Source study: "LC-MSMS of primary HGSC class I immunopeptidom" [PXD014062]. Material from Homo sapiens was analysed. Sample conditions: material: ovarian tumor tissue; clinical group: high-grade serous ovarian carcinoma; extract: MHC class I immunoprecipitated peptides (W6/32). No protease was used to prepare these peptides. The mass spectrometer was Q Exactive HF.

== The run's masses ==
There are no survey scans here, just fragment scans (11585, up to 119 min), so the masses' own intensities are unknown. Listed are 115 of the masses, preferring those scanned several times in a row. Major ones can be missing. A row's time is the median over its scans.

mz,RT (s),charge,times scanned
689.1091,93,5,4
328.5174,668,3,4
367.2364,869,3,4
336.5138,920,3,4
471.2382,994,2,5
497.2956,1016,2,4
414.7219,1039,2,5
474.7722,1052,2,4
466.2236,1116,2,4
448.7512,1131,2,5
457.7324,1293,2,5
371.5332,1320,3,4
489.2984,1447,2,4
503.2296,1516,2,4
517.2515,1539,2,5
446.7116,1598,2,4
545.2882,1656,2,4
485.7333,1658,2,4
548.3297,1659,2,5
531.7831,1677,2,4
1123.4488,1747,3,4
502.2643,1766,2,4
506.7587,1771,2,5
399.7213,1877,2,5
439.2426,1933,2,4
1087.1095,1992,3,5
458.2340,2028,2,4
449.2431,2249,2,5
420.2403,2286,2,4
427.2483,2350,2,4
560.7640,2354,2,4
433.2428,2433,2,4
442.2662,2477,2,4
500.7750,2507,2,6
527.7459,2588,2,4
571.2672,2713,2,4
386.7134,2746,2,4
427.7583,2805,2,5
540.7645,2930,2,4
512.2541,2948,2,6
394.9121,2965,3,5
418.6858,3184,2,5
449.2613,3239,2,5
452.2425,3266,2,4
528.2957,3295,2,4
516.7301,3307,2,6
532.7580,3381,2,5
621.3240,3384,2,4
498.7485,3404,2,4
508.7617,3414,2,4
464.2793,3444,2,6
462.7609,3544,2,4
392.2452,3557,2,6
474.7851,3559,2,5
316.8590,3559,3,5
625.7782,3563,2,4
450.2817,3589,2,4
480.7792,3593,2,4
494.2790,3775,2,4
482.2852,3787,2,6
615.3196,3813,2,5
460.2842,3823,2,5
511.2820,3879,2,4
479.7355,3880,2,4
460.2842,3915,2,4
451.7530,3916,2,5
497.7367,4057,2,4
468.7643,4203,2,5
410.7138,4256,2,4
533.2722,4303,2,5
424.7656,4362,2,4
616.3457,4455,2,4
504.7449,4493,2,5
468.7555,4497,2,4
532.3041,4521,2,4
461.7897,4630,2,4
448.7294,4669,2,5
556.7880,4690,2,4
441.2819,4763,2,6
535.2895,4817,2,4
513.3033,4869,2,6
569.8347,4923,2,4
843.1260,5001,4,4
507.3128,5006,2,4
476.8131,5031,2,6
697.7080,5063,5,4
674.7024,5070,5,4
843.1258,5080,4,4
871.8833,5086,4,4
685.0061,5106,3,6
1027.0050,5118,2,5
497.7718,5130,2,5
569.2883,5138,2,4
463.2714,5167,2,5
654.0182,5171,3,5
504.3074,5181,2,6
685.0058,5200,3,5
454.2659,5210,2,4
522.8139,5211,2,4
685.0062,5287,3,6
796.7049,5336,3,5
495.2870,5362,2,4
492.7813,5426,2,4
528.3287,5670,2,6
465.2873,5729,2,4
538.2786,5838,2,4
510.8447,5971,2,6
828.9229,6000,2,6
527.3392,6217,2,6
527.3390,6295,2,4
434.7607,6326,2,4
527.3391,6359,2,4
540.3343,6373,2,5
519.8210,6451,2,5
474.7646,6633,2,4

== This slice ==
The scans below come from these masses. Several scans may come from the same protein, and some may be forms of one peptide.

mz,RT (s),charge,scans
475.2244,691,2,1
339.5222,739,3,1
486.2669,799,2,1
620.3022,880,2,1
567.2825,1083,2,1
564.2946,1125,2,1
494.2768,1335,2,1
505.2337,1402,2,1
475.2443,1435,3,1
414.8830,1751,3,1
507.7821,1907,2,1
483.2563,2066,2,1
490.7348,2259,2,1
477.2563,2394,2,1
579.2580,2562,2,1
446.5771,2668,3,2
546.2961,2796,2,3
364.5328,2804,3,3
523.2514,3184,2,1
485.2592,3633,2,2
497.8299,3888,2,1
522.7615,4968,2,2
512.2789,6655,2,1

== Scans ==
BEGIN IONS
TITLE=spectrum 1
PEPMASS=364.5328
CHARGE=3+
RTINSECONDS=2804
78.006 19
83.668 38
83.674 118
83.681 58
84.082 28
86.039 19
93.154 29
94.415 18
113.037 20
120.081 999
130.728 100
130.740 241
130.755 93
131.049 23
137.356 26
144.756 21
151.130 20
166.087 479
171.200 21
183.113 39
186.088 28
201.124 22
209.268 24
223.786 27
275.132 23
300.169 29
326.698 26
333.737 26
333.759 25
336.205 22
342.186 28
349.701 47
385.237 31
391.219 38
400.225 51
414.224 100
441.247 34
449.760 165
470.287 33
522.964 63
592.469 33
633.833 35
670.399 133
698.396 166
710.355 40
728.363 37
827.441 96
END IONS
Sequence: GQRKEVEVF
Probability correct: 99%
Ion assignments:
84.082 imm K-NH3
120.081 imm F
166.087 y1
186.088 b2
300.169 b5++
342.186 b3
349.701 b6++
414.224 b7++
470.287 b4
670.399 a6
698.396 b6
827.441 b7

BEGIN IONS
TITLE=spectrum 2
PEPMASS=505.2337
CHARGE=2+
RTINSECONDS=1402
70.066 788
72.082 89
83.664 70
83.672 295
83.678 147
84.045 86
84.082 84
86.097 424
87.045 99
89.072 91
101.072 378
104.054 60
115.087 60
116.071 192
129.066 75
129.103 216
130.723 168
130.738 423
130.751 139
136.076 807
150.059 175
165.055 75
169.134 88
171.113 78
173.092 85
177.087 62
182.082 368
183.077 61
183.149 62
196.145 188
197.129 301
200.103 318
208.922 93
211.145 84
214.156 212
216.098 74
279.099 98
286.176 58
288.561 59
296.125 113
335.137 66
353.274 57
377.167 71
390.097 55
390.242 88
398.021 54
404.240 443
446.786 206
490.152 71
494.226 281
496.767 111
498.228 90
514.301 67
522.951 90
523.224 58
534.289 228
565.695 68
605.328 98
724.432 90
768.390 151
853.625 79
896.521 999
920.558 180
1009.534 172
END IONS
Sequence: AQTSQPTNY
Probability correct: 85%
Ion assignments:
70.066 imm P
84.045 imm Q-NH3
101.072 imm Q
136.076 imm Y
182.082 y1
183.077 b2-NH3
200.103 b2
279.099 y2-NH3
296.125 y2
494.226 y4
498.228 b5-H2O

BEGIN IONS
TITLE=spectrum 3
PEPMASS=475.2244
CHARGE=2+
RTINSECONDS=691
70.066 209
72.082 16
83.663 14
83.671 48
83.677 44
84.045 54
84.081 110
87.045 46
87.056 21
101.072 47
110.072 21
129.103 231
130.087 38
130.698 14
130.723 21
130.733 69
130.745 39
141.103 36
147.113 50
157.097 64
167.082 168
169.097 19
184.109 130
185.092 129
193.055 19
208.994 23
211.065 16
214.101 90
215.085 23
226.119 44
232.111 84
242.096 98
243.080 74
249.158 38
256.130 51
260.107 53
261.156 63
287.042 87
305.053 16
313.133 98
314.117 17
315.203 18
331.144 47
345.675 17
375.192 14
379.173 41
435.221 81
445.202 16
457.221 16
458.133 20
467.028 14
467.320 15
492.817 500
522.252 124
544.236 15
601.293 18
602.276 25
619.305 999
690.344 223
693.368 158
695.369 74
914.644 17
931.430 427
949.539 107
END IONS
Sequence: QMAPSSSNK
Probability correct: 99%
Ion assignments:
70.066 imm P
84.045 imm Q-NH3
84.081 imm K-NH3
87.056 imm N
101.072 a1
129.103 y1-H2O
130.087 y1-NH3
141.103 AP-CO internal
147.113 y1
157.097 PS-CO internal
167.082 PS-H2O internal
169.097 AP internal
185.092 PS internal
232.111 a2
242.096 b2-H2O
243.080 b2-NH3
256.130 APS internal
260.107 b2
261.156 y2
313.133 b3-H2O
314.117 b3-NH3
331.144 b3
345.675 y7++
435.221 y4
522.252 y5
601.293 y6-H2O
602.276 y6-NH3
619.305 y6
690.344 y7

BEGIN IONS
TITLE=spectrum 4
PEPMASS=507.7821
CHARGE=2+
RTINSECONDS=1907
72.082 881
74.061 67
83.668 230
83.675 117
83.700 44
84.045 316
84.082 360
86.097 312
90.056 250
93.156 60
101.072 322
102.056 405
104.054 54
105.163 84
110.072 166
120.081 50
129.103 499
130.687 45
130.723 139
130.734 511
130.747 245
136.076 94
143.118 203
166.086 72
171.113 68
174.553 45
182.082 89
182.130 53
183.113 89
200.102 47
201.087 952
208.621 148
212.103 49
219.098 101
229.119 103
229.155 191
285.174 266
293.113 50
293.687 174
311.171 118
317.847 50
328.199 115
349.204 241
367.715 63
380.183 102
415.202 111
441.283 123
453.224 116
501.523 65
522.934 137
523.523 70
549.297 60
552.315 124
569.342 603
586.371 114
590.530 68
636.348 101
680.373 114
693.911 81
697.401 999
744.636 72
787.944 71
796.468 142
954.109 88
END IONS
Sequence: KAQLQQVEA
Probability correct: 99%
Ion assignments:
72.082 imm V
84.045 imm E-H2O
84.082 imm K-NH3
86.097 imm L/I
90.056 y1
101.072 imm Q
102.056 imm E
182.130 b2-H2O
183.113 b2-NH3
200.102 AQ internal
201.087 y2-H2O
219.098 y2
229.119 VE internal
285.174 b5++
311.171 b3-NH3
328.199 b3
349.204 b6++
441.283 b4
552.315 b5-NH3
569.342 b5
680.373 b6-NH3
697.401 b6
796.468 b7

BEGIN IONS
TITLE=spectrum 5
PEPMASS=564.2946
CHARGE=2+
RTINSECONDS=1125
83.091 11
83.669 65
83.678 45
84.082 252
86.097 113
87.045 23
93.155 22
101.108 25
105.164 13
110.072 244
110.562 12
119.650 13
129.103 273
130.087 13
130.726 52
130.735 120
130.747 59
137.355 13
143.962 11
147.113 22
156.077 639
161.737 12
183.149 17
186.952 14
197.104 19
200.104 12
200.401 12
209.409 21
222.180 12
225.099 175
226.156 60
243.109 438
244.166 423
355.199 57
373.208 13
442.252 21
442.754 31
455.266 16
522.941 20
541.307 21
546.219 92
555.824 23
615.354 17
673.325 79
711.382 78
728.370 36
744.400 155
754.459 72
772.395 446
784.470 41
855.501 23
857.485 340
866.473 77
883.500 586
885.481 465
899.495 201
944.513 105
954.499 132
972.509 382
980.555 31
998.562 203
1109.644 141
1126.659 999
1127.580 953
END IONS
Sequence: AQRDTTVISH
Probability correct: 95%
Ion assignments:
86.097 imm L/I
110.072 imm H
156.077 y1
200.104 b2
225.099 y2-H2O
243.109 y2
455.266 y4
673.325 b6
744.400 a7
772.395 b7
857.485 a8
885.481 b8
944.513 a9
954.499 b9-H2O
972.509 b9
1127.580 prec
Looks chimeric with: KVDGRVVEPK/2 at m/z 563.83, with y1 147.113, y2 244.166, y3 373.208, b7 754.459, y7 784.470, b8 883.500, y8 899.495, b9 980.555, y9 998.562

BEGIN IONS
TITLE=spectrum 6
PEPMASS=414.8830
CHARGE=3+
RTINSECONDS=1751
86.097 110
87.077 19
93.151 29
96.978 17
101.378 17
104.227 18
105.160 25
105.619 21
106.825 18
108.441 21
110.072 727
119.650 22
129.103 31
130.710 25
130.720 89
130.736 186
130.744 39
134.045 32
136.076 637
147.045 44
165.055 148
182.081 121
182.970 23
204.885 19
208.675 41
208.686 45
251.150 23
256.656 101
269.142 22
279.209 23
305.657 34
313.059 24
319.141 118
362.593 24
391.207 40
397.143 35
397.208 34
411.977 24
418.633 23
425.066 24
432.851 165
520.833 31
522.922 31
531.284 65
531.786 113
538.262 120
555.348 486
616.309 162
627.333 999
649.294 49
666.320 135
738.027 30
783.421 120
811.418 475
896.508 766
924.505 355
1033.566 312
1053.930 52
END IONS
Sequence: AQRRDPSIHY
Probability correct: 99%
Ion assignments:
86.097 imm L/I
110.072 imm H
136.076 imm Y
182.081 y1
251.150 IH internal
256.656 b4++
305.657 b5-NH3++
319.141 y2
391.207 y9+++
397.208 b7-H2O++
531.284 b9++
616.309 y5
627.333 b5
783.421 a7
811.418 b7
896.508 a8
924.505 b8

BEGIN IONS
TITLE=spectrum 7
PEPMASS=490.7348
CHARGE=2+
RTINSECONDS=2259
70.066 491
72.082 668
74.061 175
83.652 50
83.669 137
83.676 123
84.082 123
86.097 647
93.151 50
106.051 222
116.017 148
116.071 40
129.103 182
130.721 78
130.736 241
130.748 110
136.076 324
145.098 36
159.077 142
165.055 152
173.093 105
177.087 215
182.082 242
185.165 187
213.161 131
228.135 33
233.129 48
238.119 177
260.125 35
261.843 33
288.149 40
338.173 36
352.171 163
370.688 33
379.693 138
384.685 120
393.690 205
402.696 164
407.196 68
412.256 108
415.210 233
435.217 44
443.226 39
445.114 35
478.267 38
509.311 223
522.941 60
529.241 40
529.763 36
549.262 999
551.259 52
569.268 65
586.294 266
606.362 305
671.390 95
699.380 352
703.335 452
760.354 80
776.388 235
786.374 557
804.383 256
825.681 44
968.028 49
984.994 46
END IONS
Sequence: RMFGGPGTAS
Probability correct: 95%
Ion assignments:
70.066 imm P
74.061 imm T
106.051 y1
159.077 y2-H2O
177.087 y2
260.125 y3-H2O
288.149 b2
352.171 b7++
393.690 b8-H2O++
402.696 b8++
435.217 b3
549.262 b5
703.335 b7
776.388 a8
786.374 b8-H2O
804.383 b8

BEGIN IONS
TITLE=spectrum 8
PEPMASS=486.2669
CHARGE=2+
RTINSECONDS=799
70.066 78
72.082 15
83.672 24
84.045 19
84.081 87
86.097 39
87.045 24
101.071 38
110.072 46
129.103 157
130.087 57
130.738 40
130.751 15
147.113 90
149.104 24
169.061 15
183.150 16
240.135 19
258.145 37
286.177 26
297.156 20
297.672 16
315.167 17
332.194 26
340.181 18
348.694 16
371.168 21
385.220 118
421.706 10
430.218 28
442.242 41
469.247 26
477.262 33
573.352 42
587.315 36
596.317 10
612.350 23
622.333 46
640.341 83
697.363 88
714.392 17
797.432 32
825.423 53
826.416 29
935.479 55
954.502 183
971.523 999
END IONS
Sequence: RIDGPTGQK
Probability correct: 99%
Ion assignments:
70.066 imm P
84.045 imm Q-NH3
84.081 imm K-NH3
86.097 imm L/I
101.071 imm Q
129.103 y1-H2O
130.087 y1-NH3
147.113 y1
258.145 y2-NH3
315.167 y3-NH3
332.194 y3
340.181 b7-H2O++
385.220 b3
442.242 b4
477.262 prec-H2O++
587.315 y6
612.350 a6
622.333 b6-H2O
640.341 b6
697.363 b7
797.432 a8
825.423 b8
971.523 prec

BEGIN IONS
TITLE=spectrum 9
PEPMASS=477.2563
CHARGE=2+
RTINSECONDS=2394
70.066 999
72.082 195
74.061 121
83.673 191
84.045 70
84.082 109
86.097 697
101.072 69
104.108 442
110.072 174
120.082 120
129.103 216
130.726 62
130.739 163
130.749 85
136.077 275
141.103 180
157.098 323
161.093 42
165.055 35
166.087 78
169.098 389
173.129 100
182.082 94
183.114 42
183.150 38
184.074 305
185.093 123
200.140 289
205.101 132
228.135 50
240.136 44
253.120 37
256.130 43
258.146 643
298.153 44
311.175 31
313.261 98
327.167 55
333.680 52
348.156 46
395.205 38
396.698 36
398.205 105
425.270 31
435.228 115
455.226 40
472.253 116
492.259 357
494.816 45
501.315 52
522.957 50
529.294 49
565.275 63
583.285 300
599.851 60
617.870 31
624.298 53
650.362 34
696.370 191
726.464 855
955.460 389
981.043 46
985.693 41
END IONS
Sequence: SPAAAGQIPAA
Probability correct: 99%
Ion assignments:
70.066 imm P
84.045 imm Q-NH3
86.097 imm L/I
101.072 imm Q
157.098 a2
161.093 y2
185.093 b2
228.135 a3
240.136 y3-H2O
256.130 b3
258.146 y3
311.175 PAAA internal
327.167 b4
398.205 b5
455.226 b6
565.275 b7-H2O
583.285 b7
696.370 b8

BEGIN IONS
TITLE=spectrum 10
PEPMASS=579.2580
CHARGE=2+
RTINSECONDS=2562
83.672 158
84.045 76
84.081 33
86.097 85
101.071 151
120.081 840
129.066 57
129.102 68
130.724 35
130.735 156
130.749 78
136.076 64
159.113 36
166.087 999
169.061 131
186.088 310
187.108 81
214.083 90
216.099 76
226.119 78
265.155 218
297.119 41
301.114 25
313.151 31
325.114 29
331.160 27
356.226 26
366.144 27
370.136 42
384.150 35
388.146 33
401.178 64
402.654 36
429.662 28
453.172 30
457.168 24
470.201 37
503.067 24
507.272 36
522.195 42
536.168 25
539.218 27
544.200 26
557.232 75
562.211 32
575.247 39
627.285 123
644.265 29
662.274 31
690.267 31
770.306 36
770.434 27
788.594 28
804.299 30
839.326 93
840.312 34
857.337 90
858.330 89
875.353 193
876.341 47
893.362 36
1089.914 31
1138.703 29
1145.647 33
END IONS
Sequence: GQQSSSSSGSVF
Probability correct: 99%
Ion assignments:
84.045 imm Q-NH3
101.071 imm Q
120.081 imm F
159.113 SV-CO internal
166.087 y1
169.061 b2-NH3
186.088 b2
187.108 SV internal
216.099 QS internal
265.155 y2
297.119 b3-NH3
331.160 SGSV internal
384.150 b4-NH3
401.178 b4
470.201 b5-H2O
557.232 b6-H2O
575.247 b6
644.265 b7-H2O
662.274 b7
875.353 b10-H2O
876.341 b10-NH3
893.362 b10

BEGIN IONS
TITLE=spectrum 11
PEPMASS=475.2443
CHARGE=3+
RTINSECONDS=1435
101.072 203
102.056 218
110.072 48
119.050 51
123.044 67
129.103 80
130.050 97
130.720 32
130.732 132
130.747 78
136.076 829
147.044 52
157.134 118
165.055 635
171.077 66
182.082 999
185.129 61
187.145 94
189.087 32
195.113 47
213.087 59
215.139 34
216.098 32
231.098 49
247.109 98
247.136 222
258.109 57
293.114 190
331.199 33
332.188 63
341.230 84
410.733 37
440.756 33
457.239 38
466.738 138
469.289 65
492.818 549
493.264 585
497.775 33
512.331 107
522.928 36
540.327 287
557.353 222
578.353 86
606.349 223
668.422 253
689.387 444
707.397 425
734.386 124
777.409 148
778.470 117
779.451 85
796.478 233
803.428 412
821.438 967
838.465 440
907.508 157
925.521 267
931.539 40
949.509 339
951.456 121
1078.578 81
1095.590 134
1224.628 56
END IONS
Sequence: ALRQAKQESTEY
Probability correct: 99%
Ion assignments:
101.072 imm Q
102.056 imm E
136.076 imm Y
157.134 a2
182.082 y1
185.129 b2
293.114 y2-H2O
341.230 b3
457.239 AKQE internal
469.289 b4
497.775 b9-H2O++
512.331 a5
540.327 b5
668.422 b6
778.470 b7-H2O
779.451 b7-NH3
796.478 b7
907.508 b8-H2O
925.521 b8
1095.590 b10-H2O
1224.628 b11-H2O

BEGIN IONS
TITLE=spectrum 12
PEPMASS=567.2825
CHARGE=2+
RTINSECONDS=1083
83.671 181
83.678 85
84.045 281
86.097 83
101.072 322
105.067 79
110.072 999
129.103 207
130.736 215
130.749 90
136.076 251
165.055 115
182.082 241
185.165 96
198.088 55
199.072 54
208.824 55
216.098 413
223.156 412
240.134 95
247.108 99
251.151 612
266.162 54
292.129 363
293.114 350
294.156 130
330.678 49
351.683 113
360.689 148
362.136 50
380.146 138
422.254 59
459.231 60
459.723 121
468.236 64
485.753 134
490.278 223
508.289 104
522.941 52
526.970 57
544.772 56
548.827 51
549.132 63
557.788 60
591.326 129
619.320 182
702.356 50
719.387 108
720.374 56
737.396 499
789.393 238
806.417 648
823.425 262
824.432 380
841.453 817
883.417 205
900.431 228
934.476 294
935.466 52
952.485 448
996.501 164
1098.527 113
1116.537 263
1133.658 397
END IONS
Sequence: HLKETQSQY
Probability correct: 99%
Ion assignments:
84.045 imm E-H2O
86.097 imm L/I
101.072 imm Q
110.072 imm H
136.076 imm Y
182.082 y1
198.088 QS-H2O internal
216.098 QS internal
223.156 a2
251.151 b2
292.129 y2-H2O
293.114 y2-NH3
360.689 b6-NH3++
380.146 y3-NH3
468.236 b8-NH3++
490.278 b4-H2O
508.289 b4
591.326 b5-H2O
719.387 b6-H2O
720.374 b6-NH3
737.396 b6
806.417 b7-H2O
824.432 b7
883.417 y7
934.476 b8-H2O
935.466 b8-NH3
952.485 b8
996.501 y8

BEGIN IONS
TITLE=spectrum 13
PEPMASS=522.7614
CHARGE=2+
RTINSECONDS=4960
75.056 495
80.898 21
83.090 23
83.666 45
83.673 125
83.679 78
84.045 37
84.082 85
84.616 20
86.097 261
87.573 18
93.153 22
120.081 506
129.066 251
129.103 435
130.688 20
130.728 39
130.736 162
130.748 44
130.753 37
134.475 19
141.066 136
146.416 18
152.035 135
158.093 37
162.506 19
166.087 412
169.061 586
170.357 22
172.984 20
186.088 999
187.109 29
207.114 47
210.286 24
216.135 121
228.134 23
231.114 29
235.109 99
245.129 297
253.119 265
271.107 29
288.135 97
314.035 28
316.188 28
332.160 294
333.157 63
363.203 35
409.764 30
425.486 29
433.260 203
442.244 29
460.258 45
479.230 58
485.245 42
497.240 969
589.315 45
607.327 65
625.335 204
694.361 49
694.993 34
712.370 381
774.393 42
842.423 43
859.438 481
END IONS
Sequence: GQFSKPFSF
Probability correct: 99%
Ion assignments:
84.045 imm Q-NH3
84.082 imm K-NH3
120.081 imm F
158.093 a2
166.087 y1
169.061 b2-NH3
186.088 b2
216.135 SK internal
235.109 y2-H2O
245.129 PF internal
253.119 y2
332.160 PFS internal
333.157 b3
363.203 FSK internal
460.258 FSKP internal
479.230 y4-H2O
485.245 y8-H2O++
497.240 y4
607.327 y5-H2O
625.335 y5
694.361 y6-H2O
712.370 y6
774.393 b7-H2O
859.438 y7

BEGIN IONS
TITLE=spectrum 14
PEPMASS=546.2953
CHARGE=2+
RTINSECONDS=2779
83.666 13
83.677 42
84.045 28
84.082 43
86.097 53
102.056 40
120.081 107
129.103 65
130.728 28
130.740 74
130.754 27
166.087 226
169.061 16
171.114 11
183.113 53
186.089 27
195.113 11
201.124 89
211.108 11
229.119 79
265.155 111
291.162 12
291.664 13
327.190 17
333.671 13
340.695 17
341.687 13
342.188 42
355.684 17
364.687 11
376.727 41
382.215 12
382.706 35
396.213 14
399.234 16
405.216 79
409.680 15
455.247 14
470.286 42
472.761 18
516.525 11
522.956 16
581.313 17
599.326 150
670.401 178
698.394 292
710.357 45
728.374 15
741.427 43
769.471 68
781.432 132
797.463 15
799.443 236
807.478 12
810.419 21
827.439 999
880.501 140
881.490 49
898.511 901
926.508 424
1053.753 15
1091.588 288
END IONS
The same neutral mass as scan 1, at another charge and at about the same time. Recurring here: scan 1's b2, b3, b4, b6, b7 and y1.
Sequence: GQRKEVEVF
Probability correct: 99%
Ion assignments:
84.045 imm E-H2O
84.082 imm K-NH3
102.056 imm E
120.081 imm F
166.087 y1
169.061 b2-NH3
186.089 b2
201.124 EV-CO internal
211.108 EV-H2O internal
229.119 EV internal
265.155 y2
291.162 b5-H2O++
340.695 b6-H2O++
342.188 b3
405.216 b7-H2O++
455.247 b8-NH3++
470.286 b4
581.313 b5-H2O
599.326 b5
670.401 a6
698.394 b6
799.443 a7
810.419 b7-NH3
827.439 b7
898.511 a8
926.508 b8
1091.588 prec

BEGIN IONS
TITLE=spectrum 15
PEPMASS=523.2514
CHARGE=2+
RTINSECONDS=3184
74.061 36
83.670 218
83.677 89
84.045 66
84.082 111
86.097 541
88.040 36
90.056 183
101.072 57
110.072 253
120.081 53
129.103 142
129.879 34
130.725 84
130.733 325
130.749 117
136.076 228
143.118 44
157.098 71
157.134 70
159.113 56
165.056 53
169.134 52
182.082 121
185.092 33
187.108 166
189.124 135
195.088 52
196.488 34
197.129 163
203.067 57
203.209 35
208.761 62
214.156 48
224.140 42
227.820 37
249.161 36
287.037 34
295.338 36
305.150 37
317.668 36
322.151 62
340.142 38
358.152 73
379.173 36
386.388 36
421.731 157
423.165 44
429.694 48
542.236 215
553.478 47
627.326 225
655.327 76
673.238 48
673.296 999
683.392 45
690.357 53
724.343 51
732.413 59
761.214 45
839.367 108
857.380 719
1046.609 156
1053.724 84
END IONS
Sequence: SPHGYLSDVA
Probability correct: 99%
Ion assignments:
86.097 imm L/I
88.040 imm D
90.056 y1
110.072 imm H
136.076 imm Y
157.098 a2
185.092 b2
189.124 y2
322.151 b3
358.152 HGY internal
379.173 b4
542.236 b5
627.326 a6
655.327 b6
724.343 y7
839.367 b8-H2O
857.380 b8

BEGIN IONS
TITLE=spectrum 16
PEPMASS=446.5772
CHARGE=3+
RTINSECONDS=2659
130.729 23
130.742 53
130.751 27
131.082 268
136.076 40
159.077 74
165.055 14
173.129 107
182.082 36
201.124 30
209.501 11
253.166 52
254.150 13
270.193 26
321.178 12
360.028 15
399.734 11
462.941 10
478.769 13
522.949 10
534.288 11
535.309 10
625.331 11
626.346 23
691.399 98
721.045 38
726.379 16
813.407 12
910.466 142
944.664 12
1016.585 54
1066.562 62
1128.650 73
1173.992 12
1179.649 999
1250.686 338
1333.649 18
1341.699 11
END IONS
Sequence: SALRPSTSRSLY
Probability correct: 99%
Ion assignments:
131.082 a2
136.076 imm Y
159.077 b2
173.129 SL-CO internal
182.082 y1
201.124 SL internal
254.150 b3-H2O
270.193 LR internal
478.769 b9++
625.331 y5
726.379 y6
813.407 y7
910.466 y8
1066.562 y9
1179.649 y10
1250.686 y11

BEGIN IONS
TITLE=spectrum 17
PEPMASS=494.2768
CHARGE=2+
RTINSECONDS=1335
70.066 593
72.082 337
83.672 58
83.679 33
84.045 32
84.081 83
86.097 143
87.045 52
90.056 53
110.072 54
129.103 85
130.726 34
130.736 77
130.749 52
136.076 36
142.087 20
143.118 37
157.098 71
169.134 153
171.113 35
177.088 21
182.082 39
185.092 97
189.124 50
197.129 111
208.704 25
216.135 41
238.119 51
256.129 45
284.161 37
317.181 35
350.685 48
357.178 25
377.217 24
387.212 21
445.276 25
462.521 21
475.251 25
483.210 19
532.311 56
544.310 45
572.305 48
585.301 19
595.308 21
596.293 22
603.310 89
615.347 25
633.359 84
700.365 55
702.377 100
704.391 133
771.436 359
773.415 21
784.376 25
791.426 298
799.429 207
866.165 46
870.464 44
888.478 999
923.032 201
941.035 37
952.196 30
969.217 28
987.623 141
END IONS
Sequence: VPSATSKGAVA
Probability correct: 99%
Ion assignments:
70.066 imm P
72.082 imm V
84.081 imm K-NH3
90.056 y1
157.098 PS-CO internal
169.134 a2
171.113 y2-H2O
185.092 PS internal
189.124 y2
197.129 b2
216.135 SK internal
238.119 PSA-H2O internal
256.129 PSA internal
284.161 b3
317.181 y4
357.178 PSAT internal
387.212 y9-H2O++
445.276 y5
532.311 y6
572.305 PSATSK internal
615.347 y7-H2O
633.359 y7
704.391 y8
771.436 a9
773.415 y9-H2O
791.426 y9
799.429 b9
870.464 y10-H2O
888.478 y10

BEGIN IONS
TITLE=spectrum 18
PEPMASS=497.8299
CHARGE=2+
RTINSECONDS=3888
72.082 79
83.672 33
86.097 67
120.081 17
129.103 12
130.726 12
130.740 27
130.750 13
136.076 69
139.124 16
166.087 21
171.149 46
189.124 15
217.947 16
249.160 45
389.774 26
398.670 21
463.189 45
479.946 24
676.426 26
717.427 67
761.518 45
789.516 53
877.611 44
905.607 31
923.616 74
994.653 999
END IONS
Sequence: ALPRRLVGL
Probability correct: 40%
Ion assignments:
72.082 imm V
86.097 imm L/I
189.124 y2
789.516 b7-NH3
923.616 y8
994.653 prec

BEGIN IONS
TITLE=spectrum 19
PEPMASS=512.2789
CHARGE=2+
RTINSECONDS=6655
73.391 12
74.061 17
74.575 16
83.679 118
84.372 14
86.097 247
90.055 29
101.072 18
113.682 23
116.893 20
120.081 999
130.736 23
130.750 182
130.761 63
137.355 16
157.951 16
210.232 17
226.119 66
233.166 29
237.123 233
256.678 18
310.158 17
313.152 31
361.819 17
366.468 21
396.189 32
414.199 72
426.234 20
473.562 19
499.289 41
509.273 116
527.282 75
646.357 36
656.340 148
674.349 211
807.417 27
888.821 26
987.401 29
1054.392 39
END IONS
Sequence: TPQSIFIFA
Probability correct: 99%
Ion assignments:
74.061 a1
86.097 imm L/I
90.055 y1
101.072 imm Q
120.081 imm F
226.119 PQ internal
237.123 y2
313.152 PQS internal
396.189 b4-H2O
414.199 b4
426.234 PQSI internal
499.289 a5
509.273 b5-H2O
527.282 b5
646.357 a6
656.340 b6-H2O
674.349 b6

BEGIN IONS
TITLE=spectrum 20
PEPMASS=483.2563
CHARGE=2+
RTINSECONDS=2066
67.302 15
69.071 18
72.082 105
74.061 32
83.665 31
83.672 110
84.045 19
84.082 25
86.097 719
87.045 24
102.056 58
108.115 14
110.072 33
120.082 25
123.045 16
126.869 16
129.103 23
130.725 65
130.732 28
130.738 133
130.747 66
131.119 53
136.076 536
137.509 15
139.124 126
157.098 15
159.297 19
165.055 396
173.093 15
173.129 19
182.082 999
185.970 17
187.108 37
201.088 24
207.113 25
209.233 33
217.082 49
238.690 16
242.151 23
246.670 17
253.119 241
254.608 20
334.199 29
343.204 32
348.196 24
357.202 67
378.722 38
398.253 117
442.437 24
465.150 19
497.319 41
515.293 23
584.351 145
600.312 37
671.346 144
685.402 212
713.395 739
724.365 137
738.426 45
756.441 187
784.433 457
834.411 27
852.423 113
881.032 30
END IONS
Sequence: IQRVSEAY
Probability correct: 99%
Ion assignments:
72.082 imm V
84.045 imm E-H2O
86.097 imm L/I
102.056 imm E
136.076 imm Y
173.093 EA-CO internal
182.082 y1
187.108 VS internal
201.088 EA internal
217.082 SE internal
242.151 b2
253.119 y2
348.196 b6-H2O++
357.202 b6++
398.253 b3
497.319 b4
584.351 b5
685.402 a6
713.395 b6
724.365 y6
756.441 a7
784.433 b7
834.411 y7-H2O
852.423 y7

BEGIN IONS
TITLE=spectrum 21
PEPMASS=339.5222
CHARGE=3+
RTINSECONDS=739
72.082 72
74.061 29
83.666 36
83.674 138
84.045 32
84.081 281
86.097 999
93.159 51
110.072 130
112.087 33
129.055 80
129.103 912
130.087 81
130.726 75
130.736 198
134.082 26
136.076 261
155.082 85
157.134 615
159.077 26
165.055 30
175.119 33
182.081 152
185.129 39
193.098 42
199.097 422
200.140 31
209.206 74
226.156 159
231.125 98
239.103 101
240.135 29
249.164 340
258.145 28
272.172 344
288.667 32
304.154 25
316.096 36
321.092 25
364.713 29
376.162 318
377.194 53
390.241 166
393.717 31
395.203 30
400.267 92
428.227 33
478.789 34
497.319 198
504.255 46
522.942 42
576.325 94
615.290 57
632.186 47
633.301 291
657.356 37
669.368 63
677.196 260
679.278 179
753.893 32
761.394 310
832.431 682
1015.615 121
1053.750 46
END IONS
Sequence: AIAKEKHGY
Probability correct: 99%
Ion assignments:
84.045 imm E-H2O
84.081 imm K-NH3
86.097 imm L/I
110.072 imm H
136.076 imm Y
157.134 a2
182.081 y1
185.129 b2
200.140 AK internal
239.103 y2
240.135 KE-H2O internal
258.145 KE internal
376.162 y3
377.194 EKH-H2O internal
395.203 EKH internal
504.255 y4
615.290 y5-H2O
633.301 y5
761.394 y6
832.431 y7

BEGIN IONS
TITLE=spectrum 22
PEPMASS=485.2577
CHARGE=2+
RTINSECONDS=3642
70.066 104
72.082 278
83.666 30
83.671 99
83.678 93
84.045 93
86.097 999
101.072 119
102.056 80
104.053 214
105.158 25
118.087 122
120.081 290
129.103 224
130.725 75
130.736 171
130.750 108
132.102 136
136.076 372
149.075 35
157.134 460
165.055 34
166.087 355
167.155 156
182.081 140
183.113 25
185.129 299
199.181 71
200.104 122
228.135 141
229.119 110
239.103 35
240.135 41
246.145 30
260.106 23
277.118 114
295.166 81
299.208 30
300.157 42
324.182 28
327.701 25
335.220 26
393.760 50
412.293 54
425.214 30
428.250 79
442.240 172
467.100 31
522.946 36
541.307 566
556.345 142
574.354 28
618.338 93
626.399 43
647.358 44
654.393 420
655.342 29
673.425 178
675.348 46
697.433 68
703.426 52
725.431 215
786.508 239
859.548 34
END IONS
Sequence: no reliable match

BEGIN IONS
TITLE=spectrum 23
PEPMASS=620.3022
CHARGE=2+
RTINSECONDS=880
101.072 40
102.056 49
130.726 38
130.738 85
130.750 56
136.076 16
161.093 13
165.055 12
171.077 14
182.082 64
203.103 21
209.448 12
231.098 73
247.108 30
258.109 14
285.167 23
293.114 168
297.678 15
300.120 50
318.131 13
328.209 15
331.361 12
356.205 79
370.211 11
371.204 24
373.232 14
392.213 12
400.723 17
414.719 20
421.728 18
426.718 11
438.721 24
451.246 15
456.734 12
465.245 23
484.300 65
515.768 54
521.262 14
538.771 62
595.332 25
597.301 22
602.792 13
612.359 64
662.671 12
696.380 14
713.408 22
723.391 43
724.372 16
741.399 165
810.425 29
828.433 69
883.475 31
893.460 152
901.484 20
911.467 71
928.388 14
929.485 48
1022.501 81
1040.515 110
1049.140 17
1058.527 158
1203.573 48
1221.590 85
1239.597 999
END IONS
Relative to scan 11, this peptide measures about 184.12 Da lighter. Recurring here: that scan's y1. Shifted by that mass: scan 11's b4 to 285.167 (b2 here), b5 to 356.205 (b3 here), b6 to 484.300 (b4 here), b7 to 612.359 (b5 here), b8 to 741.399 (b6 here).
Sequence: RQAKQESTEY
Probability correct: 99%
Ion assignments:
101.072 imm Q
102.056 imm E
136.076 imm Y
182.082 y1
285.167 b2
293.114 y2-H2O
297.678 b5-H2O++
300.120 EST-H2O internal
318.131 EST internal
328.209 a3
356.205 b3
371.204 b6++
414.719 b7++
456.734 b8-NH3++
465.245 b8++
484.300 b4
595.332 b5-NH3
612.359 b5
713.408 a6
723.391 b6-H2O
724.372 b6-NH3
741.399 b6
810.425 b7-H2O
828.433 b7
901.484 a8
911.467 b8-H2O
929.485 b8
1040.515 b9-H2O
1058.527 b9
1239.597 prec

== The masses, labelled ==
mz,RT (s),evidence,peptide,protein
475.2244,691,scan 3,QMAPSSSNK,ECPAS
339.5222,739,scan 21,AIAKEKHGY,RCOR1 (or a close relative)
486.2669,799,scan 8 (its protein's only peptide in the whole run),RIDGPTGQK,LTBP1 (rests on one peptide)
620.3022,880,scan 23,RQAKQESTEY,VIM
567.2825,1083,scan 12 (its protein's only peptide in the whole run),HLKETQSQY,PPP1R9A (rests on one peptide)
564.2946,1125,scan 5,AQRDTTVISH,AMOT
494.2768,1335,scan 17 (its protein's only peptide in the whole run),VPSATSKGAVA,AFTPH (rests on one peptide)
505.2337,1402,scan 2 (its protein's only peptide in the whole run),AQTSQPTNY,TFG (rests on one peptide)
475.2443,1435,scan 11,ALRQAKQESTEY,VIM
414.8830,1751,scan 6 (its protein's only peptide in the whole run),AQRRDPSIHY,YIPF2 (rests on one peptide)
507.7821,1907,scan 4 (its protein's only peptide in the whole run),KAQLQQVEA,SMNDC1 (rests on one peptide)
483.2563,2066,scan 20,IQRVSEAY,AMOT
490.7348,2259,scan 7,RMFGGPGTAS,VIM
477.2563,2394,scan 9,SPAAAGQIPAA,AMOT
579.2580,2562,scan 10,GQQSSSSSGSVF,NUP214
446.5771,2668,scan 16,SALRPSTSRSLY,VIM
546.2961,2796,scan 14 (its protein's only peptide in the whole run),GQRKEVEVF,GIPC1 (rests on one peptide)
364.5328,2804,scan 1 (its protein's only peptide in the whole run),GQRKEVEVF,GIPC1 (rests on one peptide)
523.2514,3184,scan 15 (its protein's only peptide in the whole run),SPHGYLSDVA,NOTCH1 (rests on one peptide)
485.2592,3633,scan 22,not assigned,-
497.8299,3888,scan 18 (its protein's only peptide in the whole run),ALPRRLVGL (only a guess),"HMGCL, if the peptide is right (rests on one peptide)"
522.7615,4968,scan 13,GQFSKPFSF,NUP214
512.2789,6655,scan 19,TPQSIFIFA,DNAJB9

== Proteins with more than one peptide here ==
- Scans 5, 9 and 20: 3 peptides of Angiomotin (AMOT, Q4VCS5). These scans cover residues 469-476, 704-713 and 940-950 of its 1084 residues.
- Scans 7, 11, 16 and 23: 4 peptides of Vimentin (VIM, P08670). These scans cover residues 13-22, 42-53 and 308-319 of its 466 residues.
- Scans 10 and 13: 2 peptides of Nuclear pore complex protein Nup214 (NUP214, P35658). These scans cover residues 1208-1216 and 1863-1874 of its 2090 residues.